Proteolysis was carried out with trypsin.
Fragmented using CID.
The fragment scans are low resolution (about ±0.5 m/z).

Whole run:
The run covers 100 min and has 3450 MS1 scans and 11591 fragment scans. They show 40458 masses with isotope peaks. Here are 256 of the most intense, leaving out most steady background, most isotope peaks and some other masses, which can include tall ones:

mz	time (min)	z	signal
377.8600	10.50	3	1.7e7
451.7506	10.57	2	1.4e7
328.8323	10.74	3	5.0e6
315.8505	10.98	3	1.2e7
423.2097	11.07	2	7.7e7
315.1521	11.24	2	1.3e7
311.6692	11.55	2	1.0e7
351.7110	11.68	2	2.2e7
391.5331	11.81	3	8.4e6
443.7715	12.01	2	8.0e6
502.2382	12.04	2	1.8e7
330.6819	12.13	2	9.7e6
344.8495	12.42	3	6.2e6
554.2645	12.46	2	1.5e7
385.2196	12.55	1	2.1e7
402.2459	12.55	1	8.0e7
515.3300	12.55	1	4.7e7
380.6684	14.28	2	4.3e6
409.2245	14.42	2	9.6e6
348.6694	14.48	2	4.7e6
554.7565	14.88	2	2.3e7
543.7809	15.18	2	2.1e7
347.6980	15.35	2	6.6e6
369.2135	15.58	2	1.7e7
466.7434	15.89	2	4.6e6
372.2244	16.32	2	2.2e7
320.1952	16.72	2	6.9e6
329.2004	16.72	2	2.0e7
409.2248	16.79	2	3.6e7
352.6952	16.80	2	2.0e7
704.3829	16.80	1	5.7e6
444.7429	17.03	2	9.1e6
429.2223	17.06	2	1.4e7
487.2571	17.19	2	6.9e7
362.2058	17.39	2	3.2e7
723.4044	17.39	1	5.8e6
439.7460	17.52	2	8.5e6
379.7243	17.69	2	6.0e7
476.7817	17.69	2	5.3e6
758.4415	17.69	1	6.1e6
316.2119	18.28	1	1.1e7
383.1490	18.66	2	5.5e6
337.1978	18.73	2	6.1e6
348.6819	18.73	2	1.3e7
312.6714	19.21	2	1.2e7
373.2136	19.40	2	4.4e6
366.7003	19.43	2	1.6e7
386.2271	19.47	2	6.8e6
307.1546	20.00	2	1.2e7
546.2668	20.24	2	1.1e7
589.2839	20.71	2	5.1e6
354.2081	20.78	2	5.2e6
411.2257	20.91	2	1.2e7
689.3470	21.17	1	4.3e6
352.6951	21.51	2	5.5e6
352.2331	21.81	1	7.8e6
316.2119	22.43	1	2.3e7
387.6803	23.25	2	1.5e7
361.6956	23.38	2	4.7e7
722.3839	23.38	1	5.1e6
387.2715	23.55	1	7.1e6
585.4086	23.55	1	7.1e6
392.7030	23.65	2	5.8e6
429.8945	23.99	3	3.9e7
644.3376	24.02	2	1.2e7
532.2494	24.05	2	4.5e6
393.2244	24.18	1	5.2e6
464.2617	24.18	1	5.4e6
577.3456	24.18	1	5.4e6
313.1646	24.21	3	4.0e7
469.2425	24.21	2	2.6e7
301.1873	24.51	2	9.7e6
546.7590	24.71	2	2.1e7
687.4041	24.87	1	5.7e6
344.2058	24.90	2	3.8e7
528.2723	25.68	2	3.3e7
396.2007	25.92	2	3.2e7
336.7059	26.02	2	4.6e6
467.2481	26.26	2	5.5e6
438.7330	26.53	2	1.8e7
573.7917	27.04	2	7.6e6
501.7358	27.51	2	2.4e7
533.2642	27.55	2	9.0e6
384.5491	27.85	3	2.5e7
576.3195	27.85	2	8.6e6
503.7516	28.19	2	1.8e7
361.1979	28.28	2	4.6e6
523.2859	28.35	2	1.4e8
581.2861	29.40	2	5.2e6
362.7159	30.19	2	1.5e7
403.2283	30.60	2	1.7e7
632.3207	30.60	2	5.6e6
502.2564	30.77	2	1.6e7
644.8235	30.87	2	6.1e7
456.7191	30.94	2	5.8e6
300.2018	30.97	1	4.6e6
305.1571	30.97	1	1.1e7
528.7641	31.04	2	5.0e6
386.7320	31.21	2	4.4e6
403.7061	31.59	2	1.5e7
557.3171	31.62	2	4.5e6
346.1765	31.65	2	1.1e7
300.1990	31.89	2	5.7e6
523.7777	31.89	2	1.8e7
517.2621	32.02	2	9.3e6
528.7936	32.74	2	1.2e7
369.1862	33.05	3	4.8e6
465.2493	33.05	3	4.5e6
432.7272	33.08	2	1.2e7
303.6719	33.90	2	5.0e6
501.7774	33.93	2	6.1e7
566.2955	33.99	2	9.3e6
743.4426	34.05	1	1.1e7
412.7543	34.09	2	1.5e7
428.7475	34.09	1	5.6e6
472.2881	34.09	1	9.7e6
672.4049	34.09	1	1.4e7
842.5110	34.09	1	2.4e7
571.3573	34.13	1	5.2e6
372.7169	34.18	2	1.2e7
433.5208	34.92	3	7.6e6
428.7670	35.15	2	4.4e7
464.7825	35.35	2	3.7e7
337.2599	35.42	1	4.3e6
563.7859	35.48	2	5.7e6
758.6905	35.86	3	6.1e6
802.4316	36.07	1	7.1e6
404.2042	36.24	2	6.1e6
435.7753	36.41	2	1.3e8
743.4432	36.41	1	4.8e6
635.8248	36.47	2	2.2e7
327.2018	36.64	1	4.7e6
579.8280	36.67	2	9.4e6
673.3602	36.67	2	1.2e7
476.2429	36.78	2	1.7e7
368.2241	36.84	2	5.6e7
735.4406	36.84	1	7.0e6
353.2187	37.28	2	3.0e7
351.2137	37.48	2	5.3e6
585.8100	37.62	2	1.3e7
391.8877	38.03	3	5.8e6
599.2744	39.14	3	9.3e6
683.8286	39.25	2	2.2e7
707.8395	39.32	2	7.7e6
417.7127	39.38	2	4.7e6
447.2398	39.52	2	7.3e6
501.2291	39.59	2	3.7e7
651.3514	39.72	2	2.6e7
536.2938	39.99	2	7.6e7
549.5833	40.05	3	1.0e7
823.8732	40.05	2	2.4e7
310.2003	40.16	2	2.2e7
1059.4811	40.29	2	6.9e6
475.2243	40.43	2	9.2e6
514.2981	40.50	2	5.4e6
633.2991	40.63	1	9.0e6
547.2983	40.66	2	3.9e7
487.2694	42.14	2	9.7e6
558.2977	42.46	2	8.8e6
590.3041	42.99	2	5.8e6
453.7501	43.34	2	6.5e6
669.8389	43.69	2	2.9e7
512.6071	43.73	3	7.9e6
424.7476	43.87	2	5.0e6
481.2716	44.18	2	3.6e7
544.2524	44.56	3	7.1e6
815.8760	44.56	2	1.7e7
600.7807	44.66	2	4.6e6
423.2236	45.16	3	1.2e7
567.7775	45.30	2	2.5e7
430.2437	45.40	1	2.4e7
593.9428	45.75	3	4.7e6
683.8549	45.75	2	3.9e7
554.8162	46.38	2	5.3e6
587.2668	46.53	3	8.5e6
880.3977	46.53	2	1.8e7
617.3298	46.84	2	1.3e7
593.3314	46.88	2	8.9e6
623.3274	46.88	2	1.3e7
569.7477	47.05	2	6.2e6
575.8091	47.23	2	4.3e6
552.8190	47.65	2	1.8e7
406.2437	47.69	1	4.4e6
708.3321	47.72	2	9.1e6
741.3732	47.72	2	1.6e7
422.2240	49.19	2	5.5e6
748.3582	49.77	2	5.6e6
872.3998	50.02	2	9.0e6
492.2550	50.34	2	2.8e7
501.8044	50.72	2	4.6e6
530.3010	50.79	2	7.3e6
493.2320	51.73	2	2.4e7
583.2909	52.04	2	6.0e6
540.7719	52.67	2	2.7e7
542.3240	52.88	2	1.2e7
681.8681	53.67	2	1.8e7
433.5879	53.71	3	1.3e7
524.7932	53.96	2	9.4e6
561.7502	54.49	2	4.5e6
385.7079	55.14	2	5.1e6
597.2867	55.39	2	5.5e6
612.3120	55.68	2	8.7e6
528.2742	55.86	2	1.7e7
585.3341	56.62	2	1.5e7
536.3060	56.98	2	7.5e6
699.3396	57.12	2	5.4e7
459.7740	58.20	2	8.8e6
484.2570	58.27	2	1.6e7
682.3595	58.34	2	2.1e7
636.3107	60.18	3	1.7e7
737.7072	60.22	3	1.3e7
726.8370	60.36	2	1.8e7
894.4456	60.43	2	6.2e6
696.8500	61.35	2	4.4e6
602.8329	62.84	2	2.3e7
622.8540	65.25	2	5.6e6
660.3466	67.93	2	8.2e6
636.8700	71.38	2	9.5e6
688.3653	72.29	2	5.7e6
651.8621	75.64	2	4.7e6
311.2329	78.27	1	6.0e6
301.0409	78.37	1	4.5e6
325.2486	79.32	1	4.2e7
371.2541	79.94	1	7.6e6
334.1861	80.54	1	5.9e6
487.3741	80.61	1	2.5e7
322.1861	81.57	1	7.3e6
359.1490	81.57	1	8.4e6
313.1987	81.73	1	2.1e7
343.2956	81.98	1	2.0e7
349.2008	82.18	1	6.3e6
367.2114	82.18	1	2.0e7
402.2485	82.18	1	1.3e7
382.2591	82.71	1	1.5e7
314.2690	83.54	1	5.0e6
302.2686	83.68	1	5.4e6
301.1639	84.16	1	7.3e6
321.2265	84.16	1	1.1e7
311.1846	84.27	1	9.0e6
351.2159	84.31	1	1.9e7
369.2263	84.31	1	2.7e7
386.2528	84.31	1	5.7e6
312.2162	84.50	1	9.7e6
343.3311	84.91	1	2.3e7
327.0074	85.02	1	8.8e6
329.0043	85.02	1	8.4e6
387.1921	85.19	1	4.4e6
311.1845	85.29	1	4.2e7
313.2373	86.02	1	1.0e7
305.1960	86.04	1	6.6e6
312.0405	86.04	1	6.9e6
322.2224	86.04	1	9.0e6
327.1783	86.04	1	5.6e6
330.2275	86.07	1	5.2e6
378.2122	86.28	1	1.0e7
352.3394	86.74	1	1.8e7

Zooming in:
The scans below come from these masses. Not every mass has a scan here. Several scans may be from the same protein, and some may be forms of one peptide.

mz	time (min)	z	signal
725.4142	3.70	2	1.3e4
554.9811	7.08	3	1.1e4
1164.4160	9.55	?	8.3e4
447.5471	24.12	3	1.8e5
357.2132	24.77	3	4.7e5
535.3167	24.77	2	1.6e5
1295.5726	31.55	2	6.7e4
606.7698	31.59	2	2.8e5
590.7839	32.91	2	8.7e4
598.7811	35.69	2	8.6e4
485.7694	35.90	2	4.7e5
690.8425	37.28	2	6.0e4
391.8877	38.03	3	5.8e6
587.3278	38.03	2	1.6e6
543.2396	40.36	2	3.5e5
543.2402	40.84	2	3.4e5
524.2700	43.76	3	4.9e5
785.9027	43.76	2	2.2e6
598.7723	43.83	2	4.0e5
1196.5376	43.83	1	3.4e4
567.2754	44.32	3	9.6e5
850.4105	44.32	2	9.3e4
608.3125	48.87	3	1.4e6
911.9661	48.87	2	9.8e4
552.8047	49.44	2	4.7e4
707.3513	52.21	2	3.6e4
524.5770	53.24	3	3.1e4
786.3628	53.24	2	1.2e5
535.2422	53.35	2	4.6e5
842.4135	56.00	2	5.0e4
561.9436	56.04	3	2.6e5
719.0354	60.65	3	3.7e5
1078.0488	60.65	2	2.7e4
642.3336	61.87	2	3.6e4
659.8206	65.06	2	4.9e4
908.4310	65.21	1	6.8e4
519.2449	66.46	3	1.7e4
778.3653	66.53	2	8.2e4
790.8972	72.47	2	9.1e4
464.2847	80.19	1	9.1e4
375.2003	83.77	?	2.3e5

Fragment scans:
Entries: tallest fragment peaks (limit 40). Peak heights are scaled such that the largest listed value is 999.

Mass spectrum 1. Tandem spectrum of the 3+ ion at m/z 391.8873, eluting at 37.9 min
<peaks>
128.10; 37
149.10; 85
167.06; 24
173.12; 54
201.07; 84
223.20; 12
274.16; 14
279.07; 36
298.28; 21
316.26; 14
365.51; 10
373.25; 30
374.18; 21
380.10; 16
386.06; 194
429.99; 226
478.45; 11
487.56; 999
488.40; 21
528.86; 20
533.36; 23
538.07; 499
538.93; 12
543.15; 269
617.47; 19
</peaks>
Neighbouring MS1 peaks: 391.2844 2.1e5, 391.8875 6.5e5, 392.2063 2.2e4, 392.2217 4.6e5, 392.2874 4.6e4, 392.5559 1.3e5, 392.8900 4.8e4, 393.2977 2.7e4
Best hit: VTDIKDDLVR
ID confidence: very high, 99%
Protein: Isoleucine--tRNA ligase (ileS, A0A1M6B3W7, Butyrivibrio fibrisolvens)
Marked peaks:
y6^2	373.25
y7^2	429.99
y8^2	487.56
y9^2	538.07
b2	201.07
b5^2	279.07
y9-18^2	528.86
b3-18	298.28
a2	173.12
precursor-18^3	386.06

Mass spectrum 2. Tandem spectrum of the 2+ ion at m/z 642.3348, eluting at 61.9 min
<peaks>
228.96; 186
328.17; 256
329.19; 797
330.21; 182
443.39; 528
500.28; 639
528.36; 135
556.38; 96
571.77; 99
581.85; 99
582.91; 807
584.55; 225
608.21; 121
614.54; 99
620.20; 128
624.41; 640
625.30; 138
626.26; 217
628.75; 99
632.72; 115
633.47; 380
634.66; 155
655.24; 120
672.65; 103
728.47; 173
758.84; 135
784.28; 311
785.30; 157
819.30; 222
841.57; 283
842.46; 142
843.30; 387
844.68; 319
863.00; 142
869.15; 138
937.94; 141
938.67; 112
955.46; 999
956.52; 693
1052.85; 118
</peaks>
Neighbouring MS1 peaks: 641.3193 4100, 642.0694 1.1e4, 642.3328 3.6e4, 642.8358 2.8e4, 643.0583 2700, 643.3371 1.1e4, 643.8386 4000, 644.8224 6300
Best hit: DLVIDDIGNPGR
ID confidence: very high, 99%
Protein: Beta-xylosidase (SAMN02745229_01028, A0A1M5WEQ7, Butyrivibrio fibrisolvens)
Marked peaks:
y3	329.19
y4	443.39
y5	500.28
y7	728.47
y8	843.30
y9	956.52
b2	228.96
b3	328.17
b5	556.38
b7	784.28
b8	841.57
b9	955.46
a5 or y10^2	528.36
precursor-18^2	633.47
b7 13C	785.30
b8 13C	842.46

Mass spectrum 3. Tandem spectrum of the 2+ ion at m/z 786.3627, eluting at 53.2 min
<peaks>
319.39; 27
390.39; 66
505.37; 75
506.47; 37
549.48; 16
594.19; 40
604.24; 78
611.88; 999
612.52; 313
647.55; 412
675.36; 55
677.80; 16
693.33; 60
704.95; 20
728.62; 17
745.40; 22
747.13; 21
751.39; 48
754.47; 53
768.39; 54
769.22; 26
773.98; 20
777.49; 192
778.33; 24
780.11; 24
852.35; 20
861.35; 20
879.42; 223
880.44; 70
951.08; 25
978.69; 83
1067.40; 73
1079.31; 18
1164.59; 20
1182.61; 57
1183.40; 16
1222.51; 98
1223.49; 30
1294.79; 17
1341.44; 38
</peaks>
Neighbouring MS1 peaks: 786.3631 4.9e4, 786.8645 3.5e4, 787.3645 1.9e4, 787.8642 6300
Best hit: YDAPFVQM[Oxidation]VDASGR
ID confidence: very high, 99%
Protein: Isoleucine--tRNA ligase (ileS, A0A1M6B3W7, Butyrivibrio fibrisolvens)
Marked peaks:
y3	319.39
y4	390.39
y5	505.37
y6	604.24
y7	751.39
y8	879.42
y9	978.69
y11	1222.51
y11^2	611.88
y12^2	647.55
b5	594.19
b6	693.33
b9	1067.40
b10	1182.61
b6-18	675.36
b10-18	1164.59
precursor-18^2	777.49
y8 13C	880.44
y11 13C	1223.49

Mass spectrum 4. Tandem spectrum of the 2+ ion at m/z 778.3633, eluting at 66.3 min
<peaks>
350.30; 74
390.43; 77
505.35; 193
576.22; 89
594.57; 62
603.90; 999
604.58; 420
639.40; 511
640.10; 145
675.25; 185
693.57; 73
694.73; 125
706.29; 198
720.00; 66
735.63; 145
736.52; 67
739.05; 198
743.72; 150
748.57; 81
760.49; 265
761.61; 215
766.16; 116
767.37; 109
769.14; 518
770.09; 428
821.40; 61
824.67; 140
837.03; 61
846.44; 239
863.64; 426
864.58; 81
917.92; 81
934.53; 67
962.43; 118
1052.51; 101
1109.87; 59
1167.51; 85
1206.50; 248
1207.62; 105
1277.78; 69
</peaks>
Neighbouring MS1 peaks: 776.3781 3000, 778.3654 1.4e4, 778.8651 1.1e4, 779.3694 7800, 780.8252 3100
Compared with scan 3, the neutral mass is about 16.00 Da lighter. Recurring here: that scan's b5, b6, y4, y5 and y6. Shifted by that mass, divided by the ion's charge: scan 3's y7 to 735.63, y8 to 863.64, y9 to 962.43, y11 to 1206.50, y11^2 to 603.90.
Best hit: YDAPFVQMVDASGR
ID confidence: very high, 99%
Protein: Isoleucine--tRNA ligase (ileS, A0A1M6B3W7, Butyrivibrio fibrisolvens)
Marked peaks:
y4	390.43
y5	505.35
y6	604.58
y7	735.63
y8	863.64
y9	962.43
y10	1109.87
y11	1206.50
y11^2	603.90
y12	1277.78
y12^2	639.40
b3	350.30
b5	594.57
b6	693.57
b7	821.40
y8-17	846.44
b5-18	576.22
b6-18	675.25
b8-18	934.53
precursor-18^2	769.14
y7 13C	736.52
y8 13C	864.58
y11 13C	1207.62

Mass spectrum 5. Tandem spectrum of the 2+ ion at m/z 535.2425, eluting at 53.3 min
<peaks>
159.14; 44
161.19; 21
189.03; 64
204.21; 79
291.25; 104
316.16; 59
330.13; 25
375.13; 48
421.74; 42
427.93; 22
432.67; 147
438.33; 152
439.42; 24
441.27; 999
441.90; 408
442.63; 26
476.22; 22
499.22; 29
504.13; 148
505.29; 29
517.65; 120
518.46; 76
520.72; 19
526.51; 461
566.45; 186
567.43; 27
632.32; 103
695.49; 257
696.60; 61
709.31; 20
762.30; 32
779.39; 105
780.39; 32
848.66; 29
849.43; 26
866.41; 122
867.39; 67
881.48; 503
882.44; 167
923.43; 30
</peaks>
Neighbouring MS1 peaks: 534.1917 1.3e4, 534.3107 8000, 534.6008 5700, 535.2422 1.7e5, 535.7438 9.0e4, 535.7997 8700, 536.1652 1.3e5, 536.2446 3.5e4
Best hit: GMWEQFSGK
ID confidence: very high, 99%
Protein: Isoleucine--tRNA ligase (ileS, A0A1M6B3W7, Butyrivibrio fibrisolvens)
Marked peaks:
y2	204.21
y3	291.25
y4	438.33
y5	566.45
y6	695.49
y7	881.48
y7^2	441.27
b2	189.03
b3	375.13
b4	504.13
b5	632.32
b6	779.39
b7	866.41
b8	923.43
b6-17	762.30
a2	161.19
a4	476.22
precursor-18^2	526.51
W immonium	159.14
y4 13C	439.42
b4 13C	505.29
y5 13C	567.43
y6 13C	696.60
b6 13C	780.39
b7 13C	867.39
y7 13C	882.44

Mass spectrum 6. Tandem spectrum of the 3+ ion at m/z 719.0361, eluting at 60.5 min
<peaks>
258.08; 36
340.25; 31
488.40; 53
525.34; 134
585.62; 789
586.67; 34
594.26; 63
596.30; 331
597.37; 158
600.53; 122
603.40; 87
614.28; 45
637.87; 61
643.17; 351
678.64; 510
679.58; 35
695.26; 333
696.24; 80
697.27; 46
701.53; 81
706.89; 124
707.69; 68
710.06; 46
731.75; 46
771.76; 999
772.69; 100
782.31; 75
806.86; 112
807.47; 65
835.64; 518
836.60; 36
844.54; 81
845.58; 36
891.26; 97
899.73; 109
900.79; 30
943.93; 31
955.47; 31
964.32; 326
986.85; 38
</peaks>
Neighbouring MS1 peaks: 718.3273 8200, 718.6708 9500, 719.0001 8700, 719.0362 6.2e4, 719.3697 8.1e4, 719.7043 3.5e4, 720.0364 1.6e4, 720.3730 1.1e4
Best hit: EVEQGAVSADPEVLKDLAER
ID confidence: very high, 99%
Protein: Isoleucine--tRNA ligase (ileS, A0A1M6B3W7, Butyrivibrio fibrisolvens)
Marked peaks:
y4	488.40
y5	603.40
y7	844.54
y10^2	585.62
y12^2	678.64
y14^2	771.76
y15^2	806.86
y16^2	835.64
y17^2	899.73
y18^2	964.32
b6	614.28
b17^2	891.26
b3-18	340.25
b5-18	525.34
b6-18	596.30
b7-18	695.26
b8-18	782.31
y11^2 or y18^3	643.17
b6-18 13C	597.37
b7-18 13C	696.24
y7 13C	845.58

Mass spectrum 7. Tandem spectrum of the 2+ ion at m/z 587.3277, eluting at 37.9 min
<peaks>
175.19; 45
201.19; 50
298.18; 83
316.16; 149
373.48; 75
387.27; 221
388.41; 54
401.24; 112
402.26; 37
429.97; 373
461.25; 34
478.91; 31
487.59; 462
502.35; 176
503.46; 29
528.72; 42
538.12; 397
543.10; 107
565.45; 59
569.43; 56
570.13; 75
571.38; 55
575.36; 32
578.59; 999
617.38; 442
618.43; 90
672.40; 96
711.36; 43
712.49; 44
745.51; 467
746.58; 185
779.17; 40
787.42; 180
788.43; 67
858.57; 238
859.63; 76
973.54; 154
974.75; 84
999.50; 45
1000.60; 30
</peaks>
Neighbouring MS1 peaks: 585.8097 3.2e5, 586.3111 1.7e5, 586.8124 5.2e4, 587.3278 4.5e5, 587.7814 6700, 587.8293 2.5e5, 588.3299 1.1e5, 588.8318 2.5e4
The same neutral mass as scan 1, at another charge and at about the same time. Shared peaks include scan 1's b2, y6^2, y7^2, y8^2 and y9^2.
Best hit: VTDIKDDLVR
ID confidence: very high, 99%
Protein: Isoleucine--tRNA ligase (ileS, A0A1M6B3W7, Butyrivibrio fibrisolvens)
Marked peaks:
y1	175.19
y3	387.27
y4	502.35
y5	617.38
y6	745.51
y6^2	373.48
y7	858.57
y7^2	429.97
y8	973.54
y8^2	487.59
y9^2	538.12
b2	201.19
b3	316.16
b6	672.40
b7	787.42
b9	999.50
b3-18	298.18
a4	401.24
precursor-18^2	578.59
y3 13C	388.41
y4 13C	503.46
y5 13C	618.43
y6 13C	746.58
b7 13C	788.43
y7 13C	859.63
b9 13C	1000.60

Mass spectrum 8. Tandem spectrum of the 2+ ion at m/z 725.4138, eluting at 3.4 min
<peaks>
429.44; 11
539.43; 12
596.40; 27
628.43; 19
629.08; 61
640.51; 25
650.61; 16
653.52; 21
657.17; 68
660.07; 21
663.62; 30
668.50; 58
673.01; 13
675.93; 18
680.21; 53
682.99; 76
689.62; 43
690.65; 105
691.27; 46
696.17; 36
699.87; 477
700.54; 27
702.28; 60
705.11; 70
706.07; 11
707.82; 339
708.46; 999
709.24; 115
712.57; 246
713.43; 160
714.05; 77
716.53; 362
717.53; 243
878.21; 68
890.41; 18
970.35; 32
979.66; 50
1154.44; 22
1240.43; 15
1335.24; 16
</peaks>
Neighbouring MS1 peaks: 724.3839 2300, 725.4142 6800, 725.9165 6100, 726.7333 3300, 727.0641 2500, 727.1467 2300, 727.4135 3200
Best hit: no confident match

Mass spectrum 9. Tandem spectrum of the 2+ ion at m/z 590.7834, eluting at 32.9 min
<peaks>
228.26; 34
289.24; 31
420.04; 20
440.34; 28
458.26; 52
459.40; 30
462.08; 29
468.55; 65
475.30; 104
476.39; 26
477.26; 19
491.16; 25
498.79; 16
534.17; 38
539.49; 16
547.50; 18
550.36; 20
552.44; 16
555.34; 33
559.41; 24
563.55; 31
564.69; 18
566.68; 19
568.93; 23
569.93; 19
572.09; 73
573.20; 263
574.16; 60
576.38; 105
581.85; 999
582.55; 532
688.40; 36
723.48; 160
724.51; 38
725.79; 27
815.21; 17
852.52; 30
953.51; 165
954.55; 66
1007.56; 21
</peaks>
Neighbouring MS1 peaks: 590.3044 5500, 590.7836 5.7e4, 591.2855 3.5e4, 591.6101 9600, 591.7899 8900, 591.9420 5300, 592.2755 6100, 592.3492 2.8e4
Best hit: LNTEFTGENR
ID confidence: very high, 99%
Protein: TIGR02687 family protein (SAMN02745229_01201, A0A1M5WZP8, Butyrivibrio fibrisolvens)
Marked peaks:
y2	289.24
y4	475.30
y5	576.38
y6	723.48
y7	852.52
y8	953.51
b2	228.26
y5-17	559.41
b4-18	440.34
b6-18	688.40
precursor-18^2	581.85
y4 13C	476.39
y6 13C	724.51
y8 13C	954.55

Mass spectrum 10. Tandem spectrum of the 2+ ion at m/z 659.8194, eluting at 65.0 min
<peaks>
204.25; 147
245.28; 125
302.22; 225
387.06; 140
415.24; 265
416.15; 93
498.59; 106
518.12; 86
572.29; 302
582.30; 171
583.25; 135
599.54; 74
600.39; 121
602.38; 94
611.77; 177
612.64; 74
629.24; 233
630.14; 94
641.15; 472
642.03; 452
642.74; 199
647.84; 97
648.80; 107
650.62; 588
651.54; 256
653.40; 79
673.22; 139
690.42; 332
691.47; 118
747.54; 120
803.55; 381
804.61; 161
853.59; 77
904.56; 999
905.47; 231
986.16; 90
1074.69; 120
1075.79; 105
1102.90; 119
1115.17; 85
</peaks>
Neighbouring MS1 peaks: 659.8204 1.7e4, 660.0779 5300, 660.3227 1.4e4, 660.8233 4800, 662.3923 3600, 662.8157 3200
Best hit: DEGITLEDLEGK
ID confidence: very high, 99%
Protein: Glutamine--fructose-6-phosphate aminotransferase [isomerizing] (SAMN02745229_01446, A0A1M5YFY5, Butyrivibrio fibrisolvens)
Marked peaks:
y2	204.25
y6	690.42
y7	803.55
y8	904.56
y10	1074.69
y11^2	602.38
b2	245.28
b3	302.22
b4	415.24
precursor-18^2	650.62
b4 13C	416.15
y6 13C	691.47
y7 13C	804.61
y8 13C	905.47

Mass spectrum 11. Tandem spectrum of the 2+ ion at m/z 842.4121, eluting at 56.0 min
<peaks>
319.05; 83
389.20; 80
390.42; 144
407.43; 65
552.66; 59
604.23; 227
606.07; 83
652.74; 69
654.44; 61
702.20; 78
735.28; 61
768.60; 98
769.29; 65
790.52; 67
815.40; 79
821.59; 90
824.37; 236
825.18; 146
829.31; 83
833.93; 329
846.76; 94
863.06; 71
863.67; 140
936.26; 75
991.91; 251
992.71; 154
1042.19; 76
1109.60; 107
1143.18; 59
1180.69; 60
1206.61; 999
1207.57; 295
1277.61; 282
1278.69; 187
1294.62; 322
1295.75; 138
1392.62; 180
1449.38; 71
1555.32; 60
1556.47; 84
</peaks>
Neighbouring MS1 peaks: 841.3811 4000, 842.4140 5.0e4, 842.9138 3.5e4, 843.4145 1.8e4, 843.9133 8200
Against scan 4, this peptide measures about 128.10 Da heavier. Shared peaks include scan 4's y4, y6, y7, y8, y10, y11 and y12. Moved by the same mass: scan 4's b6 to 821.59 (b7 here).
Best hit: KYDAPFVQMVDASGR
ID confidence: very high, 99%
Protein: Isoleucine--tRNA ligase (ileS, A0A1M6B3W7, Butyrivibrio fibrisolvens)
Marked peaks:
y3	319.05
y4	390.42
y6	604.23
y7	735.28
y8	863.67
y10	1109.60
y11	1206.61
y12	1277.61
y13	1392.62
b3	407.43
b7	821.59
b11	1294.62
y14-18^2	769.29
b3-18	389.20
y11 13C	1207.57
y12 13C	1278.69
b11 13C	1295.75

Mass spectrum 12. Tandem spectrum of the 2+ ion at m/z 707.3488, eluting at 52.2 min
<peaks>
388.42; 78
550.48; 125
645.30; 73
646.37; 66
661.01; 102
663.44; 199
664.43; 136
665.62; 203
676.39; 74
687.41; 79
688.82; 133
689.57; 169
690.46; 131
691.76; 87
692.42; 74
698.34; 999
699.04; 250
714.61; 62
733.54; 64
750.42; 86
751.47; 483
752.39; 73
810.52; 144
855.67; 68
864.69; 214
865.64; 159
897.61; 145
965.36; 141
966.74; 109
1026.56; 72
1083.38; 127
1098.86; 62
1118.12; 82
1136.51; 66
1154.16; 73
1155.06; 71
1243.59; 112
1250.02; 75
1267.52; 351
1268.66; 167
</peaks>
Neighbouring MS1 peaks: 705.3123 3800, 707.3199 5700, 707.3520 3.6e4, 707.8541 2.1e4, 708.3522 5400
Best hit: GLDYTLSM[Oxidation]EGALK
ID confidence: very high, 99%
Protein: Glutamine--fructose-6-phosphate aminotransferase [isomerizing] (SAMN02745229_01446, A0A1M5YFY5, Butyrivibrio fibrisolvens)
Marked peaks:
y4	388.42
y7	751.47
y8	864.69
y9	965.36
y11	1243.59
b5	550.48
b6	663.44
b7	750.42
b8	897.61
b9	1026.56
b10	1083.38
b12	1267.52
y7-18	733.54
b6-18	645.30
b11-18	1136.51
precursor-18^2	698.34
y7 13C	752.39
b12 13C	1268.66

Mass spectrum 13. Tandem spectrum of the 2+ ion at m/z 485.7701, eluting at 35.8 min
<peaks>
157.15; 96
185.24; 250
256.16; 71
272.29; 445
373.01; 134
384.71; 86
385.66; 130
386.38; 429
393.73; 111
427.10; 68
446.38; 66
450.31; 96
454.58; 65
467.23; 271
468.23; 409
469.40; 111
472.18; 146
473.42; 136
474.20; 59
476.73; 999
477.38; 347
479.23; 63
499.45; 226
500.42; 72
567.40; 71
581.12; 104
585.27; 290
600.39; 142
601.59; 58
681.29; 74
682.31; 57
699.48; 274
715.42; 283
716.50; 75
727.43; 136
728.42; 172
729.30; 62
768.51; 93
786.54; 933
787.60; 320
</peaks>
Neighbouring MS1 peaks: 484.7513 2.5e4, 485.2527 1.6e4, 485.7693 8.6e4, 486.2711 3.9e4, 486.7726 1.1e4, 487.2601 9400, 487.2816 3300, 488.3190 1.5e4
Best hit: ALADTINPR
ID confidence: very high, 99%
Protein: Glutamine--fructose-6-phosphate aminotransferase [isomerizing] (SAMN02745229_01446, A0A1M5YFY5, Butyrivibrio fibrisolvens)
Marked peaks:
y2	272.29
y3	386.38
y4	499.45
y5	600.39
y6	715.42
y7	786.54
y7^2	393.73
y8^2	450.31
b2	185.24
b3	256.16
b5	472.18
b6	585.27
b7	699.48
b6-18	567.40
b7-18	681.29
a2 or y1-18	157.15
y7-18 or a8	768.51
precursor-18^2	476.73
y4 13C	500.42
y5 13C	601.59
y6 13C	716.50
y7 13C	787.60

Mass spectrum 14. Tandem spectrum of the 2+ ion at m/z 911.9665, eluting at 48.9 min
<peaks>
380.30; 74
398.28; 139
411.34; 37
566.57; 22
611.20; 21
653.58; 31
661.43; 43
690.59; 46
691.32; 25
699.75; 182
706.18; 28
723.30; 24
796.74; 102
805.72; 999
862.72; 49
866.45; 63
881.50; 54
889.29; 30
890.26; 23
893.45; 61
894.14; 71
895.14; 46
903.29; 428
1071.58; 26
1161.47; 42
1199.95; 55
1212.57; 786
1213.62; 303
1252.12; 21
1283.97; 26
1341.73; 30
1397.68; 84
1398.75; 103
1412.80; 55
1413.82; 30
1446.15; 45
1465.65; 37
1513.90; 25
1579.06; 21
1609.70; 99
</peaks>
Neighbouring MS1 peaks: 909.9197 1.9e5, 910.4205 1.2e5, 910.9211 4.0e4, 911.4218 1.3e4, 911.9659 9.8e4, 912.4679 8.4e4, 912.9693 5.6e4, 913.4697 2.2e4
Best hit: VNPDGKPAYEVLETYK
ID confidence: very high, 99%
Protein: Isoleucine--tRNA ligase (ileS, A0A1M6B3W7, Butyrivibrio fibrisolvens)
Marked peaks:
y3	411.34
y5	653.58
y7	881.50
y10	1212.57
y12	1397.68
y12^2	699.75
y14	1609.70
y14^2	805.72
y15^2	862.72
b6	611.20
b10	1071.58
b13	1412.80
b14	1513.90
y14-18^2	796.74
b7-17	691.32
a4	398.28
precursor-18^2	903.29
y10 13C	1213.62
b13 13C	1413.82

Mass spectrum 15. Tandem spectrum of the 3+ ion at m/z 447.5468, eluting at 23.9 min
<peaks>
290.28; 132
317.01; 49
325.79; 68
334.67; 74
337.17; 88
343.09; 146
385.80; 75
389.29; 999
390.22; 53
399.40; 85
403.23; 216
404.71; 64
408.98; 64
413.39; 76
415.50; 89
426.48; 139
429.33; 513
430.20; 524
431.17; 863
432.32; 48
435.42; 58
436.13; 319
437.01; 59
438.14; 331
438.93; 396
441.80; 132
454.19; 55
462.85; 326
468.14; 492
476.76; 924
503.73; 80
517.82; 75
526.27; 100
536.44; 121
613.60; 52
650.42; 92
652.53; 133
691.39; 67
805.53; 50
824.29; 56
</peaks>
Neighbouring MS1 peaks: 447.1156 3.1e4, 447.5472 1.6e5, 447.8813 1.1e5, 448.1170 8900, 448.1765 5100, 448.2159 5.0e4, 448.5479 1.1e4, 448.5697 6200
Best hit: KVDNSM[Oxidation]NFVDR
ID confidence: very high, 99%
Protein: Isoleucine--tRNA ligase (ileS, A0A1M6B3W7, Butyrivibrio fibrisolvens)
Marked peaks:
y2	290.28
y3	389.29
y4	536.44
y5	650.42
y5^2	325.79
y6^2	399.40
b3	343.09
b6	691.39
b7	805.53
b7^2	403.23
b8^2	476.76
b6-18^2	337.17
b9^2 or b5-18	526.27
precursor-18^3	441.80
y3 13C	390.22

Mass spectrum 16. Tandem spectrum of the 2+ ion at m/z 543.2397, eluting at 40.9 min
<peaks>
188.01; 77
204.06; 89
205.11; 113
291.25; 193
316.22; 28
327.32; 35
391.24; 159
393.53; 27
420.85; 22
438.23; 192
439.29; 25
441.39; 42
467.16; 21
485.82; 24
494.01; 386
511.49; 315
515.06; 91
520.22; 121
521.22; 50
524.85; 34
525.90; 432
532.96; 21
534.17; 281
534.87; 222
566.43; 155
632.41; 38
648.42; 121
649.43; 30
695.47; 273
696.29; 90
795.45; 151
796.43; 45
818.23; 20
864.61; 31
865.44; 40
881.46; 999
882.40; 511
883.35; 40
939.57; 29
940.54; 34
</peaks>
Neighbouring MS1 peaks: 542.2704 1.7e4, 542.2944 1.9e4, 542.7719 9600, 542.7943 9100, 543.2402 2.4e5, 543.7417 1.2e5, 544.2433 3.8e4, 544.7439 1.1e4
Relative to scan 5, this peptide measures about 15.99 Da heavier. The peaks in common include scan 5's y2, y3, y4, y5, y6, y7 and y7^2. Shifted by that mass: scan 5's b2 to 205.11, b3 to 391.24, b4 to 520.22, b5 to 648.42, b6 to 795.45.
Best hit: GM[Oxidation]WEQFSGK
ID confidence: very high, 99%
Protein: Isoleucine--tRNA ligase (ileS, A0A1M6B3W7, Butyrivibrio fibrisolvens)
Marked peaks:
y2	204.06
y3	291.25
y4	438.23
y5	566.43
y6	695.47
y7	881.46
y7^2	441.39
y8^2	515.06
b2	205.11
b3	391.24
b4	520.22
b5	648.42
b6	795.45
b8	939.57
b7-17	865.44
precursor-18^2	534.17
y4 13C	439.29
b4 13C	521.22
b5 13C	649.43
y6 13C	696.29
b6 13C	796.43

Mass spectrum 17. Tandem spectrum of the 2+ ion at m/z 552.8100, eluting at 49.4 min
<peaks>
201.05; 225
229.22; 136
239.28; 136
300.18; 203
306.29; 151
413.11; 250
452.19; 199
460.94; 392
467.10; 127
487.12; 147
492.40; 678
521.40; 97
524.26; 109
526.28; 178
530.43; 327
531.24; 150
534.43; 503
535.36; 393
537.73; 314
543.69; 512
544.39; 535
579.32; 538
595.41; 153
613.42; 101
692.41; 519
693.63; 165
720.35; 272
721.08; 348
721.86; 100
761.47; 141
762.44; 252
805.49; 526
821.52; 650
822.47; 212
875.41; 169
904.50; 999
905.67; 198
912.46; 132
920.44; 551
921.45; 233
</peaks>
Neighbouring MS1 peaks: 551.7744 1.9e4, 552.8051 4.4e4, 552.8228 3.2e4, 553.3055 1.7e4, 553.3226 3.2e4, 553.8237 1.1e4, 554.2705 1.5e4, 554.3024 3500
Best hit: TVVIISDAMR
ID confidence: very high, 99%
Protein: TIGR02687 family protein (SAMN02745229_01201, A0A1M5WZP8, Butyrivibrio fibrisolvens)
Marked peaks:
y2	306.29
y4	492.40
y5	579.32
y6	692.41
y7	805.49
y8	904.50
b2	201.05
b3	300.18
b4	413.11
b5	526.28
b6	613.42
b6-18	595.41
b9-18	912.46
precursor-18^2	543.69
y8 13C	905.67

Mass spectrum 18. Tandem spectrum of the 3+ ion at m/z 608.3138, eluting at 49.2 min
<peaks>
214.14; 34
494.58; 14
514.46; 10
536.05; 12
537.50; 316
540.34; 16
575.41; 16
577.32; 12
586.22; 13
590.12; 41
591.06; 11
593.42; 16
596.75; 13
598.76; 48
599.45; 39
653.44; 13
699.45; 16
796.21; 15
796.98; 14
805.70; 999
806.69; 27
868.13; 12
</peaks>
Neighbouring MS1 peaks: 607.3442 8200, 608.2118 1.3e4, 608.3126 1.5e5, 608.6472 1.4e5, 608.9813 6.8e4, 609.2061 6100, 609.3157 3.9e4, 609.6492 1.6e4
Best hit: VNPDGKPAYEVLETYK
ID confidence: high, 90%
Protein: Isoleucine--tRNA ligase (ileS, A0A1M6B3W7, Butyrivibrio fibrisolvens)
Marked peaks:
y14^2	805.70
y14^3	537.50
b2	214.14

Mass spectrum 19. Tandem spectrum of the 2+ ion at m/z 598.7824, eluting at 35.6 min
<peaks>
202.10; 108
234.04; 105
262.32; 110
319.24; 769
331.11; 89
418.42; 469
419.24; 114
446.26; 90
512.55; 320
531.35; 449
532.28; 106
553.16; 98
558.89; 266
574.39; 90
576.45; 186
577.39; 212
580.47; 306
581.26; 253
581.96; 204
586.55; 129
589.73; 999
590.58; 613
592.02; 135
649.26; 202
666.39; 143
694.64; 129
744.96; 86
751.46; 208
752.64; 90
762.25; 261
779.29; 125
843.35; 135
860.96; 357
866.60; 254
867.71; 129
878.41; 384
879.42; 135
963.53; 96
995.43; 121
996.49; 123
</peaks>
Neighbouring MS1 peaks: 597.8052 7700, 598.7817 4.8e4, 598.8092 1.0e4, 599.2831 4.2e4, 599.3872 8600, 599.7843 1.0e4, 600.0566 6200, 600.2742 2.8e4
Best hit: SNEDGYLVGSR
ID confidence: very high, 99%
Protein: DNA polymerase III PolC-type (polC, A0A1M6CCU0, Butyrivibrio fibrisolvens)
Marked peaks:
y2	262.32
y3	319.24
y4	418.42
y5	531.35
y6	694.64
y7	751.46
y8	866.60
y9	995.43
b2	202.10
b3	331.11
b4	446.26
b6	666.39
b7	779.29
b8	878.41
b6-17	649.26
b7-17	762.25
precursor-18^2	589.73
y4 13C	419.24
y5 13C	532.28
y7 13C	752.64
y8 13C	867.71
b8 13C	879.42

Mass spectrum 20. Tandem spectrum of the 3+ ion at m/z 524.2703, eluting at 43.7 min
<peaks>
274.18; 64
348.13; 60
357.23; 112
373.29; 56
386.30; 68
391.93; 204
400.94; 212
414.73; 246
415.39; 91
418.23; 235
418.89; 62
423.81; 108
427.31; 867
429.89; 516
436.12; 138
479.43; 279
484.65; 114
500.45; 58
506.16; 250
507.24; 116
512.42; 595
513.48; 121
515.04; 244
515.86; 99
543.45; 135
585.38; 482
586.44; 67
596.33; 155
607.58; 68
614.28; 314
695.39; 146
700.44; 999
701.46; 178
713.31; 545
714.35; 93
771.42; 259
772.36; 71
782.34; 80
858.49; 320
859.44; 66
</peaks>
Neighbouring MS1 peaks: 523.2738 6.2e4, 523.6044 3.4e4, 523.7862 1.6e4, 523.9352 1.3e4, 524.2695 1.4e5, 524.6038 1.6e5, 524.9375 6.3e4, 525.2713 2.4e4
Compared with scan 6, the neutral mass is about 584.30 Da lighter. The peaks in common include that scan's b6. Moved by the same mass, divided by the ion's charge: scan 6's y12^2 to 386.30 (y7^2 here), y14^2 to 479.43 (y9^2 here), y15^2 to 515.04 (y10^2 here), y16^2 to 543.45 (y11^2 here), y17^2 to 607.58 (y12^2 here).
Best hit: EVEQGAVSADPEVLK
ID confidence: very high, 99%
Protein: Isoleucine--tRNA ligase (ileS, A0A1M6B3W7, Butyrivibrio fibrisolvens)
Marked peaks:
y5	585.38
y6	700.44
y7	771.42
y7^2	386.30
y8	858.49
y8^2	429.89
y9^2	479.43
y10^2	515.04
y11^2	543.45
y12^2	607.58
b6	614.28
b7^2	357.23
b8^2	400.94
b9^2	436.12
b6-18	596.33
b7-18	695.39
b7-18^2	348.13
b8-18	782.34
b8-18^2	391.93
b9-18^2	427.31
b7 or b14^2	713.31
y5 13C	586.44
y6 13C	701.46
y7 13C	772.36
y8 13C	859.44

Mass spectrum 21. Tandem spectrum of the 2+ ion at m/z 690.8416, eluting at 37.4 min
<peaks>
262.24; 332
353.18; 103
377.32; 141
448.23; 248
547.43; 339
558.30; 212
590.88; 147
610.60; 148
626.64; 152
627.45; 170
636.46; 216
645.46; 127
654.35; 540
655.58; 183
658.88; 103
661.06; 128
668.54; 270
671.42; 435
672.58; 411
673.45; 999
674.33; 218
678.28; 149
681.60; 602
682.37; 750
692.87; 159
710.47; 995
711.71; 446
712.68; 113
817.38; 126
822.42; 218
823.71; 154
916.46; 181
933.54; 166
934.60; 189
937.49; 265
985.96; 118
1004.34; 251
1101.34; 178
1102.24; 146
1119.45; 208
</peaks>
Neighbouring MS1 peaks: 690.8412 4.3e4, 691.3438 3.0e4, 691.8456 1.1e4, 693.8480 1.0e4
Best hit: ISNENIYVADSR
ID confidence: very high, 99%
Protein: TIGR02687 family protein (SAMN02745229_01201, A0A1M5WZP8, Butyrivibrio fibrisolvens)
Marked peaks:
y2	262.24
y3	377.32
y4	448.23
y5	547.43
y6	710.47
y8	937.49
y10^2	590.88
b5	558.30
b6	671.42
b8	933.54
b10	1119.45
b6-17	654.35
b7-17	817.38
b8-17	916.46
precursor-18^2	681.60

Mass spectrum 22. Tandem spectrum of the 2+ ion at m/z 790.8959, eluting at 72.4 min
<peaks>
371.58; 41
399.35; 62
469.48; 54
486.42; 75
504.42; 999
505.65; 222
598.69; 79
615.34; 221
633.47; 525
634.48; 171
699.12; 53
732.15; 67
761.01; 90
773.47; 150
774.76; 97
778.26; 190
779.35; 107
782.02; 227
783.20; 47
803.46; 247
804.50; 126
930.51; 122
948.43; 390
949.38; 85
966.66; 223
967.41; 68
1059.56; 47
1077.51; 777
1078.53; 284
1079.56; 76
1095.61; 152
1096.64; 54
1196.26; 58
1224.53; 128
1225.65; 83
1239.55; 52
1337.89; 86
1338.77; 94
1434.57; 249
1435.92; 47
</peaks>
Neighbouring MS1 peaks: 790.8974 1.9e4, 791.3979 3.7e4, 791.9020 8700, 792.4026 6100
Best hit: DQIEEYGIEPFIK
ID confidence: very high, 99%
Protein: Isoleucine--tRNA ligase (ileS, A0A1M6B3W7, Butyrivibrio fibrisolvens)
Marked peaks:
y4	504.42
y5	633.47
y7	803.46
y8	966.66
y9	1095.61
y10	1224.53
y11	1337.89
b5	615.34
b6	778.26
b8	948.43
b9	1077.51
b12	1434.57
b8-18	930.51
b9-18	1059.56
precursor-18^2	782.02
y5 13C	634.48
b6 13C	779.35
y7 13C	804.50
b8 13C	949.38
b9 13C	1078.53
y9 13C	1096.64
y10 13C	1225.65

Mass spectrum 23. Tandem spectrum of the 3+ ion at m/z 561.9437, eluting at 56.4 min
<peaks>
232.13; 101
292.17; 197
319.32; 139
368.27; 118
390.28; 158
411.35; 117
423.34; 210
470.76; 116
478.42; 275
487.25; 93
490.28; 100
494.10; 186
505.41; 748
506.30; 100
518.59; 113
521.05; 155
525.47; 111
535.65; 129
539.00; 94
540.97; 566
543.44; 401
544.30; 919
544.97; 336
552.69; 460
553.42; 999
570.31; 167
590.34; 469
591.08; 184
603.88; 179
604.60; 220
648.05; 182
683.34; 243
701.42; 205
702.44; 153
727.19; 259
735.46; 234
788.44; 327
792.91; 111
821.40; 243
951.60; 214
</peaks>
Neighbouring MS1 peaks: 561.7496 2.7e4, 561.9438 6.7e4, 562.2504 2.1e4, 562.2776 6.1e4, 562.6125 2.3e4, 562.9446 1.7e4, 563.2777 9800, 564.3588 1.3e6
Same neutral mass as scan 11, in a different charge state and at about the same time. Shared peaks include scan 11's b7, y3, y4 and y7.
Best hit: KYDAPFVQMVDASGR
ID confidence: very high, 99%
Protein: Isoleucine--tRNA ligase (ileS, A0A1M6B3W7, Butyrivibrio fibrisolvens)
Marked peaks:
y2	232.13
y3	319.32
y4	390.28
y5	505.41
y7	735.46
y7^2	368.27
y11^2	603.88
b2	292.17
b4	478.42
b7	821.40
b7^2	411.35
b9^2	540.97
b10^2	590.34
b11^2	648.05
b12^2	683.34
b13^2	727.19
y5-18	487.25
y5 13C	506.30

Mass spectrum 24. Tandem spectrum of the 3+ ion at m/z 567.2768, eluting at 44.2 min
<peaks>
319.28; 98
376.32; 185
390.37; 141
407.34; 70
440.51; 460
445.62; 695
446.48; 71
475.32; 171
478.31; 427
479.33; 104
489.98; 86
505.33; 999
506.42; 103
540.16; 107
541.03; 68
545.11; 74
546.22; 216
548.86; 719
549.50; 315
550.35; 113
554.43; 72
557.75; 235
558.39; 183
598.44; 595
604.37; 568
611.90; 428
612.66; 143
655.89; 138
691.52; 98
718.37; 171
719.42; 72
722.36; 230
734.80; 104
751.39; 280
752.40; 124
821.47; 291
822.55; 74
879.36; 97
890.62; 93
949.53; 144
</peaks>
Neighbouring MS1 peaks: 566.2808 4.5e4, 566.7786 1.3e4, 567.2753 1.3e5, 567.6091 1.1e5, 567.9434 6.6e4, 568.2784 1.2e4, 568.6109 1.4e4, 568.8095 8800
Compared with scan 11, the neutral mass is about 16.00 Da heavier. Recurring here: that scan's b3, b7, y3, y4 and y6. Shifted by that mass: that scan's y7 to 751.39, y8 to 879.36.
Best hit: KYDAPFVQM[Oxidation]VDASGR
ID confidence: very high, 99%
Protein: Isoleucine--tRNA ligase (ileS, A0A1M6B3W7, Butyrivibrio fibrisolvens)
Marked peaks:
y3	319.28
y4	390.37
y5	505.33
y6	604.37
y7	751.39
y7^2	376.32
y8	879.36
y8^2	440.51
y9^2	489.98
y11^2	611.90
b3	407.34
b4	478.31
b6	722.36
b7	821.47
b8	949.53
b8^2	475.32
b9^2	548.86
b10^2	598.44
b11^2	655.89
b12^2	691.52
b13^2	734.80
y10-18^2	554.43
b5-17	558.39
b4 13C	479.33
y5 13C	506.42
y7 13C	752.40
b7 13C	822.55

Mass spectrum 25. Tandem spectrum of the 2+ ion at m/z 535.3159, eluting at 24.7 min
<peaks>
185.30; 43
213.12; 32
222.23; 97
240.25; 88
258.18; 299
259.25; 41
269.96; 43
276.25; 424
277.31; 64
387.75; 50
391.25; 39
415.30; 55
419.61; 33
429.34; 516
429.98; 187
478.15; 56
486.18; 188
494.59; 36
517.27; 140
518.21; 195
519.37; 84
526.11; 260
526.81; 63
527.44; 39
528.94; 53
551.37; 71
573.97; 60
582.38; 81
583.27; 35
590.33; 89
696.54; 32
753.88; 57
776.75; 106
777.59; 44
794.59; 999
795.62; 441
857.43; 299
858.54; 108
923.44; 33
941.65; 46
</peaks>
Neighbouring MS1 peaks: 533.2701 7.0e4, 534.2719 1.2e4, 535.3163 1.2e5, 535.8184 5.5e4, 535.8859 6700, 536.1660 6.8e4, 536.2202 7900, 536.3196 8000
Best hit: VIGPLAKDEK
ID confidence: very high, 98%
Protein: Isoleucine--tRNA ligase (ileS, A0A1M6B3W7, Butyrivibrio fibrisolvens)
Marked peaks:
y2	276.25
y3	391.25
y4	519.37
y5	590.33
y8	857.43
y8^2	429.34
y9^2	486.18
b2	213.12
b6	551.37
b8	794.59
b9	923.44
y2-18	258.18
a2	185.30
precursor-18^2	526.11
b8 13C	795.62
y8 13C	858.54

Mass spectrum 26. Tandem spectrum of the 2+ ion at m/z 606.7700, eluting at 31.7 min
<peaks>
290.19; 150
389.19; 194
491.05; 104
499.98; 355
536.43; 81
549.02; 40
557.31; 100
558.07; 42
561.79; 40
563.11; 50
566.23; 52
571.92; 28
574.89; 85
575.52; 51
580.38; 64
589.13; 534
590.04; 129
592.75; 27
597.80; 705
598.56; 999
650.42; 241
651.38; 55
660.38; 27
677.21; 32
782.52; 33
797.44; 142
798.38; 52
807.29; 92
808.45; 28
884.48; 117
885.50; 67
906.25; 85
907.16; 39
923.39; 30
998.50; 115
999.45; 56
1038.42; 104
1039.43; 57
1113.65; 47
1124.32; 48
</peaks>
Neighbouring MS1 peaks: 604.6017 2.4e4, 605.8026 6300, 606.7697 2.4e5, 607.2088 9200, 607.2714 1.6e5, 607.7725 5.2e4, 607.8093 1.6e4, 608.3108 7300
Relative to scan 15, this peptide measures about 128.09 Da lighter. The peaks in common include scan 15's y2, y3, y4 and y5. Shifted by that mass: scan 15's b7 to 677.21 (b6 here).
Best hit: VDNSM[Oxidation]NFVDR
ID confidence: very high, 99%
Protein: Isoleucine--tRNA ligase (ileS, A0A1M6B3W7, Butyrivibrio fibrisolvens)
Marked peaks:
y2	290.19
y3	389.19
y4	536.43
y5	650.42
y6	797.44
y7	884.48
y8	998.50
y8^2	499.98
y9	1113.65
y9^2	557.31
b6	677.21
b8	923.39
b9	1038.42
y8-18^2	491.05
b6-17	660.38
b7-17	807.29
precursor-18^2	597.80
y5 13C	651.38
y6 13C	798.38
b7-17 13C	808.45
y7 13C	885.50
y8 13C	999.45
b9 13C	1039.43

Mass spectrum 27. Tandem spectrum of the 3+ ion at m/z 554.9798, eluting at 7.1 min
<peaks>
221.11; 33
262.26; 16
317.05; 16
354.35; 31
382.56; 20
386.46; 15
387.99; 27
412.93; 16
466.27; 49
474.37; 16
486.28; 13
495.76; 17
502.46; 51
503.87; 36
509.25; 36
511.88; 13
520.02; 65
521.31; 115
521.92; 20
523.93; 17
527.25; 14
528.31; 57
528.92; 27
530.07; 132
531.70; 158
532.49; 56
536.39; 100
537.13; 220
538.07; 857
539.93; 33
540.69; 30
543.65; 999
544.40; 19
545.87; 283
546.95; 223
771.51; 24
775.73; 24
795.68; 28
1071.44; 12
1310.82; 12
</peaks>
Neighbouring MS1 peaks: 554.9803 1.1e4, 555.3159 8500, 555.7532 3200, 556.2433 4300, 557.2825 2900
Best hit: no reliable match

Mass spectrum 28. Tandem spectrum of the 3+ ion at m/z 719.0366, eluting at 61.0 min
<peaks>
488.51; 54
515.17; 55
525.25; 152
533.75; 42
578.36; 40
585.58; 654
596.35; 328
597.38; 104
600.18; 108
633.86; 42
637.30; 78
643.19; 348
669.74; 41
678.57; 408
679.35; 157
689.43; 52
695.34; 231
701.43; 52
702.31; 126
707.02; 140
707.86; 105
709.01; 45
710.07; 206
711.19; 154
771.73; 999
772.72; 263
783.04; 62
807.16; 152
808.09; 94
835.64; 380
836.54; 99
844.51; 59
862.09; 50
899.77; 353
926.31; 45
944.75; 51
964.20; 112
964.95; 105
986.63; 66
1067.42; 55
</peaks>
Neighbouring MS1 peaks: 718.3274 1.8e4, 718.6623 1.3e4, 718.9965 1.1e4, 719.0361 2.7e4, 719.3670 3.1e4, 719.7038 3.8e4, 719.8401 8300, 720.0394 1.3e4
Same precursor as scan 6. Recurring here: scan 6's y7, y10^2, y12^2, y14^2, y15^2, y16^2, y17^2 and y18^2.
Best hit: EVEQGAVSADPEVLKDLAER
ID confidence: very high, 99%
Protein: Isoleucine--tRNA ligase (ileS, A0A1M6B3W7, Butyrivibrio fibrisolvens)
Marked peaks:
y7	844.51
y10^2	585.58
y12^2	678.57
y14^2	771.73
y15^2	807.16
y16^2	835.64
y17^2	899.77
y17^3	600.18
y18^2	964.20
b10	986.63
y11-18^2	633.86
b5-18	525.25
b6-18	596.35
b7-18	695.34
y11^2 or y18^3	643.19
b6-18 13C	597.38

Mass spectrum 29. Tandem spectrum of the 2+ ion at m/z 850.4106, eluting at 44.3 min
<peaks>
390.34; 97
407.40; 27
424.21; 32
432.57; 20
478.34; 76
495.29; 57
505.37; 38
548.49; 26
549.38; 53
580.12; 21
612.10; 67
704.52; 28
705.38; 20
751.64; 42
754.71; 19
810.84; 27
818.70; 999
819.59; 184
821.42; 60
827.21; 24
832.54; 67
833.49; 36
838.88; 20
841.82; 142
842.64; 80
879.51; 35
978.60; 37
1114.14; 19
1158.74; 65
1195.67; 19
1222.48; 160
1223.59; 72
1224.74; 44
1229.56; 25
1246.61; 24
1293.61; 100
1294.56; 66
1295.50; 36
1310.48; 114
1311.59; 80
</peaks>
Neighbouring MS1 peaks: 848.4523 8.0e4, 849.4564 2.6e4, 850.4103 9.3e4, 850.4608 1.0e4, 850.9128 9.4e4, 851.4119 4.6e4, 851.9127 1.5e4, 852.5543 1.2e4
The same neutral mass as scan 24, in a different charge state and at about the same time. Shared peaks include that scan's b3, b4, b7, y5, y8 and y11^2.
Best hit: KYDAPFVQM[Oxidation]VDASGR
ID confidence: very high, 99%
Protein: Isoleucine--tRNA ligase (ileS, A0A1M6B3W7, Butyrivibrio fibrisolvens)
Marked peaks:
y5	505.37
y8	879.51
y9	978.60
y11	1222.48
y11^2	612.10
b3	407.40
b4	478.34
b7	821.42
b10	1195.67
b11	1310.48
b6-18	704.52
y4 or b3-17	390.34
y12 or b11-17	1293.61
precursor-18^2	841.82
y11 13C	1223.59
b11 13C	1311.59

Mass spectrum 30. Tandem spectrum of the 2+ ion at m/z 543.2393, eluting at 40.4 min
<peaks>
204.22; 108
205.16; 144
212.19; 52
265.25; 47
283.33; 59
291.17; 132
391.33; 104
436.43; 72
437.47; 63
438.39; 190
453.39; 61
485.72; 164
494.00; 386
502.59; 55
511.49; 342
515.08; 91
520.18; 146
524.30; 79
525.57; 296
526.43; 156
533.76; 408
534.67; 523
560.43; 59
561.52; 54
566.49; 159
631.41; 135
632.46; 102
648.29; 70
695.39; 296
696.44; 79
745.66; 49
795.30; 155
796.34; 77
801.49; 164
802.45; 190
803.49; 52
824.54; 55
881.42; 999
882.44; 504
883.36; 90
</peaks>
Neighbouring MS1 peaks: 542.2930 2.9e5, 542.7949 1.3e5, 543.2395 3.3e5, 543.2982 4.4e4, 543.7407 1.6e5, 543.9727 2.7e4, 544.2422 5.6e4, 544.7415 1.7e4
Same precursor as scan 16. Recurring here: scan 16's b6, y2, y3, y4, y5, y6, y7 and y8^2.
Best hit: GM[Oxidation]WEQFSGK
ID confidence: very high, 99%
Protein: Isoleucine--tRNA ligase (ileS, A0A1M6B3W7, Butyrivibrio fibrisolvens)
Marked peaks:
y2	204.22
y3	291.17
y4	438.39
y5	566.49
y6	695.39
y7	881.42
y8^2	515.08
b2	205.16
b3	391.33
b4	520.18
b5	648.29
b6	795.30
b5-17	631.41
precursor-18^2	534.67
y6 13C	696.44
b6 13C	796.34

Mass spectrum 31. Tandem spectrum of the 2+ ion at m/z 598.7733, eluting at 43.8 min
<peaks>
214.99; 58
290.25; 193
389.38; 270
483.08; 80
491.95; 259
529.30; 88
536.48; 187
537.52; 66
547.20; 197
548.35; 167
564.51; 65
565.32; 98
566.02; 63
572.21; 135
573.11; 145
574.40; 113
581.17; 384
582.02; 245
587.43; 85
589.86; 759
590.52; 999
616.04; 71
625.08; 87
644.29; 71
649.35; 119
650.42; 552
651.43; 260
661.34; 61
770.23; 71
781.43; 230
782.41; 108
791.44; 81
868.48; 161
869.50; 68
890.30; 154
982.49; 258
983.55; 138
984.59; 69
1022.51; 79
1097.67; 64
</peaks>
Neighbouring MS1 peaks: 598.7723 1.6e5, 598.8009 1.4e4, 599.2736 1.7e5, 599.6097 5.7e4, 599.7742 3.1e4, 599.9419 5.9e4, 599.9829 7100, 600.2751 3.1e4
Relative to scan 26, the neutral mass is about 15.99 Da lighter. Shared peaks include scan 26's y2, y3, y4 and y5. Moved by the same mass: scan 26's b6 to 661.34, b9 to 1022.51, y6 to 781.43, y7 to 868.48, y8 to 982.49.
Best hit: VDNSMNFVDR
ID confidence: very high, 99%
Protein: Isoleucine--tRNA ligase (ileS, A0A1M6B3W7, Butyrivibrio fibrisolvens)
Marked peaks:
y2	290.25
y3	389.38
y4	536.48
y5	650.42
y6	781.43
y7	868.48
y8	982.49
y8^2	491.95
y9	1097.67
b5	547.20
b6	661.34
b9	1022.51
b5-18	529.30
b6-17	644.29
b7-17	791.44
precursor-18^2	589.86
y4 13C	537.52
y5 13C	651.43
y6 13C	782.41
y7 13C	869.50
y8 13C	983.55

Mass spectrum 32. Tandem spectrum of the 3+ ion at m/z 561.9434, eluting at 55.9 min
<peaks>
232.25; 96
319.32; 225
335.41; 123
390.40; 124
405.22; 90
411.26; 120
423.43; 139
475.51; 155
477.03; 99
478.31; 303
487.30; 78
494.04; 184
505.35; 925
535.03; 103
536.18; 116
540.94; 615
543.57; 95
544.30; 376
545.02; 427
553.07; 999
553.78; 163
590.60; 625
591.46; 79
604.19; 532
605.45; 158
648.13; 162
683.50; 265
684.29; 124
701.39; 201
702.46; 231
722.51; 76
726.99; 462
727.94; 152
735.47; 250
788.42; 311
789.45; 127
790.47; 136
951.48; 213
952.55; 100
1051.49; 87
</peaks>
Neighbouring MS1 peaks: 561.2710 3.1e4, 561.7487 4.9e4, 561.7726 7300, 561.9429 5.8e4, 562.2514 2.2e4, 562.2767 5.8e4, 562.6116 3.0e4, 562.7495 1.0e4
The same precursor as scan 23 and at about the same time. Recurring here: scan 23's b12^2, b13^2, y2, y3, y4, y5, y7 and y11^2.
Best hit: KYDAPFVQMVDASGR
ID confidence: very high, 99%
Protein: Isoleucine--tRNA ligase (ileS, A0A1M6B3W7, Butyrivibrio fibrisolvens)
Marked peaks:
y2	232.25
y3	319.32
y4	390.40
y5	505.35
y7	735.47
y11^2	604.19
b4	478.31
b6	722.51
b7^2	411.26
b8^2	475.51
b9^2	540.94
b10^2	590.60
b11^2	648.13
b12^2	683.50
b13^2	726.99
y5-18	487.30
y8-18^2	423.43

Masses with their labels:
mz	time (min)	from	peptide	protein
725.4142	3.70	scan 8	not assigned	-
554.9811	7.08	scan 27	not assigned	-
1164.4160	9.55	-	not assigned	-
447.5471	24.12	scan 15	KVDNSM[Oxidation]NFVDR	ileS
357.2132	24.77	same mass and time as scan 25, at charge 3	VIGPLAKDEK	ileS
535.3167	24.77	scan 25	VIGPLAKDEK	ileS
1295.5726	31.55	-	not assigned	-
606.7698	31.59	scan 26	VDNSM[Oxidation]NFVDR	ileS
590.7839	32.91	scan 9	LNTEFTGENR	TIGR02687 family protein (A0A1M5WZP8)
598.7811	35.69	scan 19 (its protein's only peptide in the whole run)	SNEDGYLVGSR	polC (rests on one peptide)
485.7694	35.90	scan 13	ALADTINPR	Glutamine--fructose-6-phosphate aminotransferase [isomerizing] (A0A1M5YFY5)
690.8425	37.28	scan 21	ISNENIYVADSR	TIGR02687 family protein (A0A1M5WZP8)
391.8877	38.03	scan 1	VTDIKDDLVR	ileS
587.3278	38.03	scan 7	VTDIKDDLVR	ileS
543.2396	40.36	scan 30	GM[Oxidation]WEQFSGK	ileS
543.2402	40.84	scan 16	GM[Oxidation]WEQFSGK	ileS
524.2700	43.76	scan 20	EVEQGAVSADPEVLK	ileS
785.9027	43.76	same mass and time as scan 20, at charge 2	EVEQGAVSADPEVLK	ileS
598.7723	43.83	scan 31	VDNSMNFVDR	ileS
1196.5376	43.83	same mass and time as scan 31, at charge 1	VDNSMNFVDR	ileS
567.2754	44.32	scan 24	KYDAPFVQM[Oxidation]VDASGR	ileS
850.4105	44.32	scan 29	KYDAPFVQM[Oxidation]VDASGR	ileS
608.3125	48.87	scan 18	VNPDGKPAYEVLETYK	ileS
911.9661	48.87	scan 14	VNPDGKPAYEVLETYK	ileS
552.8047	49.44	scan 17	TVVIISDAMR	TIGR02687 family protein (A0A1M5WZP8)
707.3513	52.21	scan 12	GLDYTLSM[Oxidation]EGALK	Glutamine--fructose-6-phosphate aminotransferase [isomerizing] (A0A1M5YFY5)
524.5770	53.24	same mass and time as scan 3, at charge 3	YDAPFVQM[Oxidation]VDASGR	ileS
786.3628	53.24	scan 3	YDAPFVQM[Oxidation]VDASGR	ileS
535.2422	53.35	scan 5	GMWEQFSGK	ileS
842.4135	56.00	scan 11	KYDAPFVQMVDASGR	ileS
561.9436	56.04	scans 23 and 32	KYDAPFVQMVDASGR	ileS
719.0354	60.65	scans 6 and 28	EVEQGAVSADPEVLKDLAER	ileS
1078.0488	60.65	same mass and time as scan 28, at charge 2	EVEQGAVSADPEVLKDLAER	ileS
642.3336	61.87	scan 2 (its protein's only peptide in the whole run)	DLVIDDIGNPGR	Beta-xylosidase (A0A1M5WEQ7) (rests on one peptide)
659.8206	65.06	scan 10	DEGITLEDLEGK	Glutamine--fructose-6-phosphate aminotransferase [isomerizing] (A0A1M5YFY5)
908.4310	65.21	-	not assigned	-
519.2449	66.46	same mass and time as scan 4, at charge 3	YDAPFVQMVDASGR	ileS
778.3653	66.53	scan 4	YDAPFVQMVDASGR	ileS
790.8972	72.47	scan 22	DQIEEYGIEPFIK	ileS
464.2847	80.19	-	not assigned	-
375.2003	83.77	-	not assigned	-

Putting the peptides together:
- Scans 1, 3, 4, 5, 6, 7, 11, 14, 15, 16, 18, 20, 22, 23, 24, 25, 26, 28, 29, 30, 31 and 32: 11 peptides of Isoleucine--tRNA ligase (ileS, A0A1M6B3W7, Butyrivibrio fibrisolvens). These scans cover residues 4-14, 106-118, 129-137, 264-289, 350-364, 383-402 and 437-446 of its 1073 residues.
- Scans 9, 17 and 21: 3 peptides of TIGR02687 family protein (SAMN02745229_01201, A0A1M5WZP8, Butyrivibrio fibrisolvens). These scans cover residues 13-22, 454-463 and 771-782 of its 838 residues.
- Scans 10, 12 and 13: 3 peptides of Glutamine--fructose-6-phosphate aminotransferase [isomerizing] (SAMN02745229_01446, A0A1M5YFY5, Butyrivibrio fibrisolvens). These scans cover residues 215-226, 261-269 and 471-483 of its 606 residues.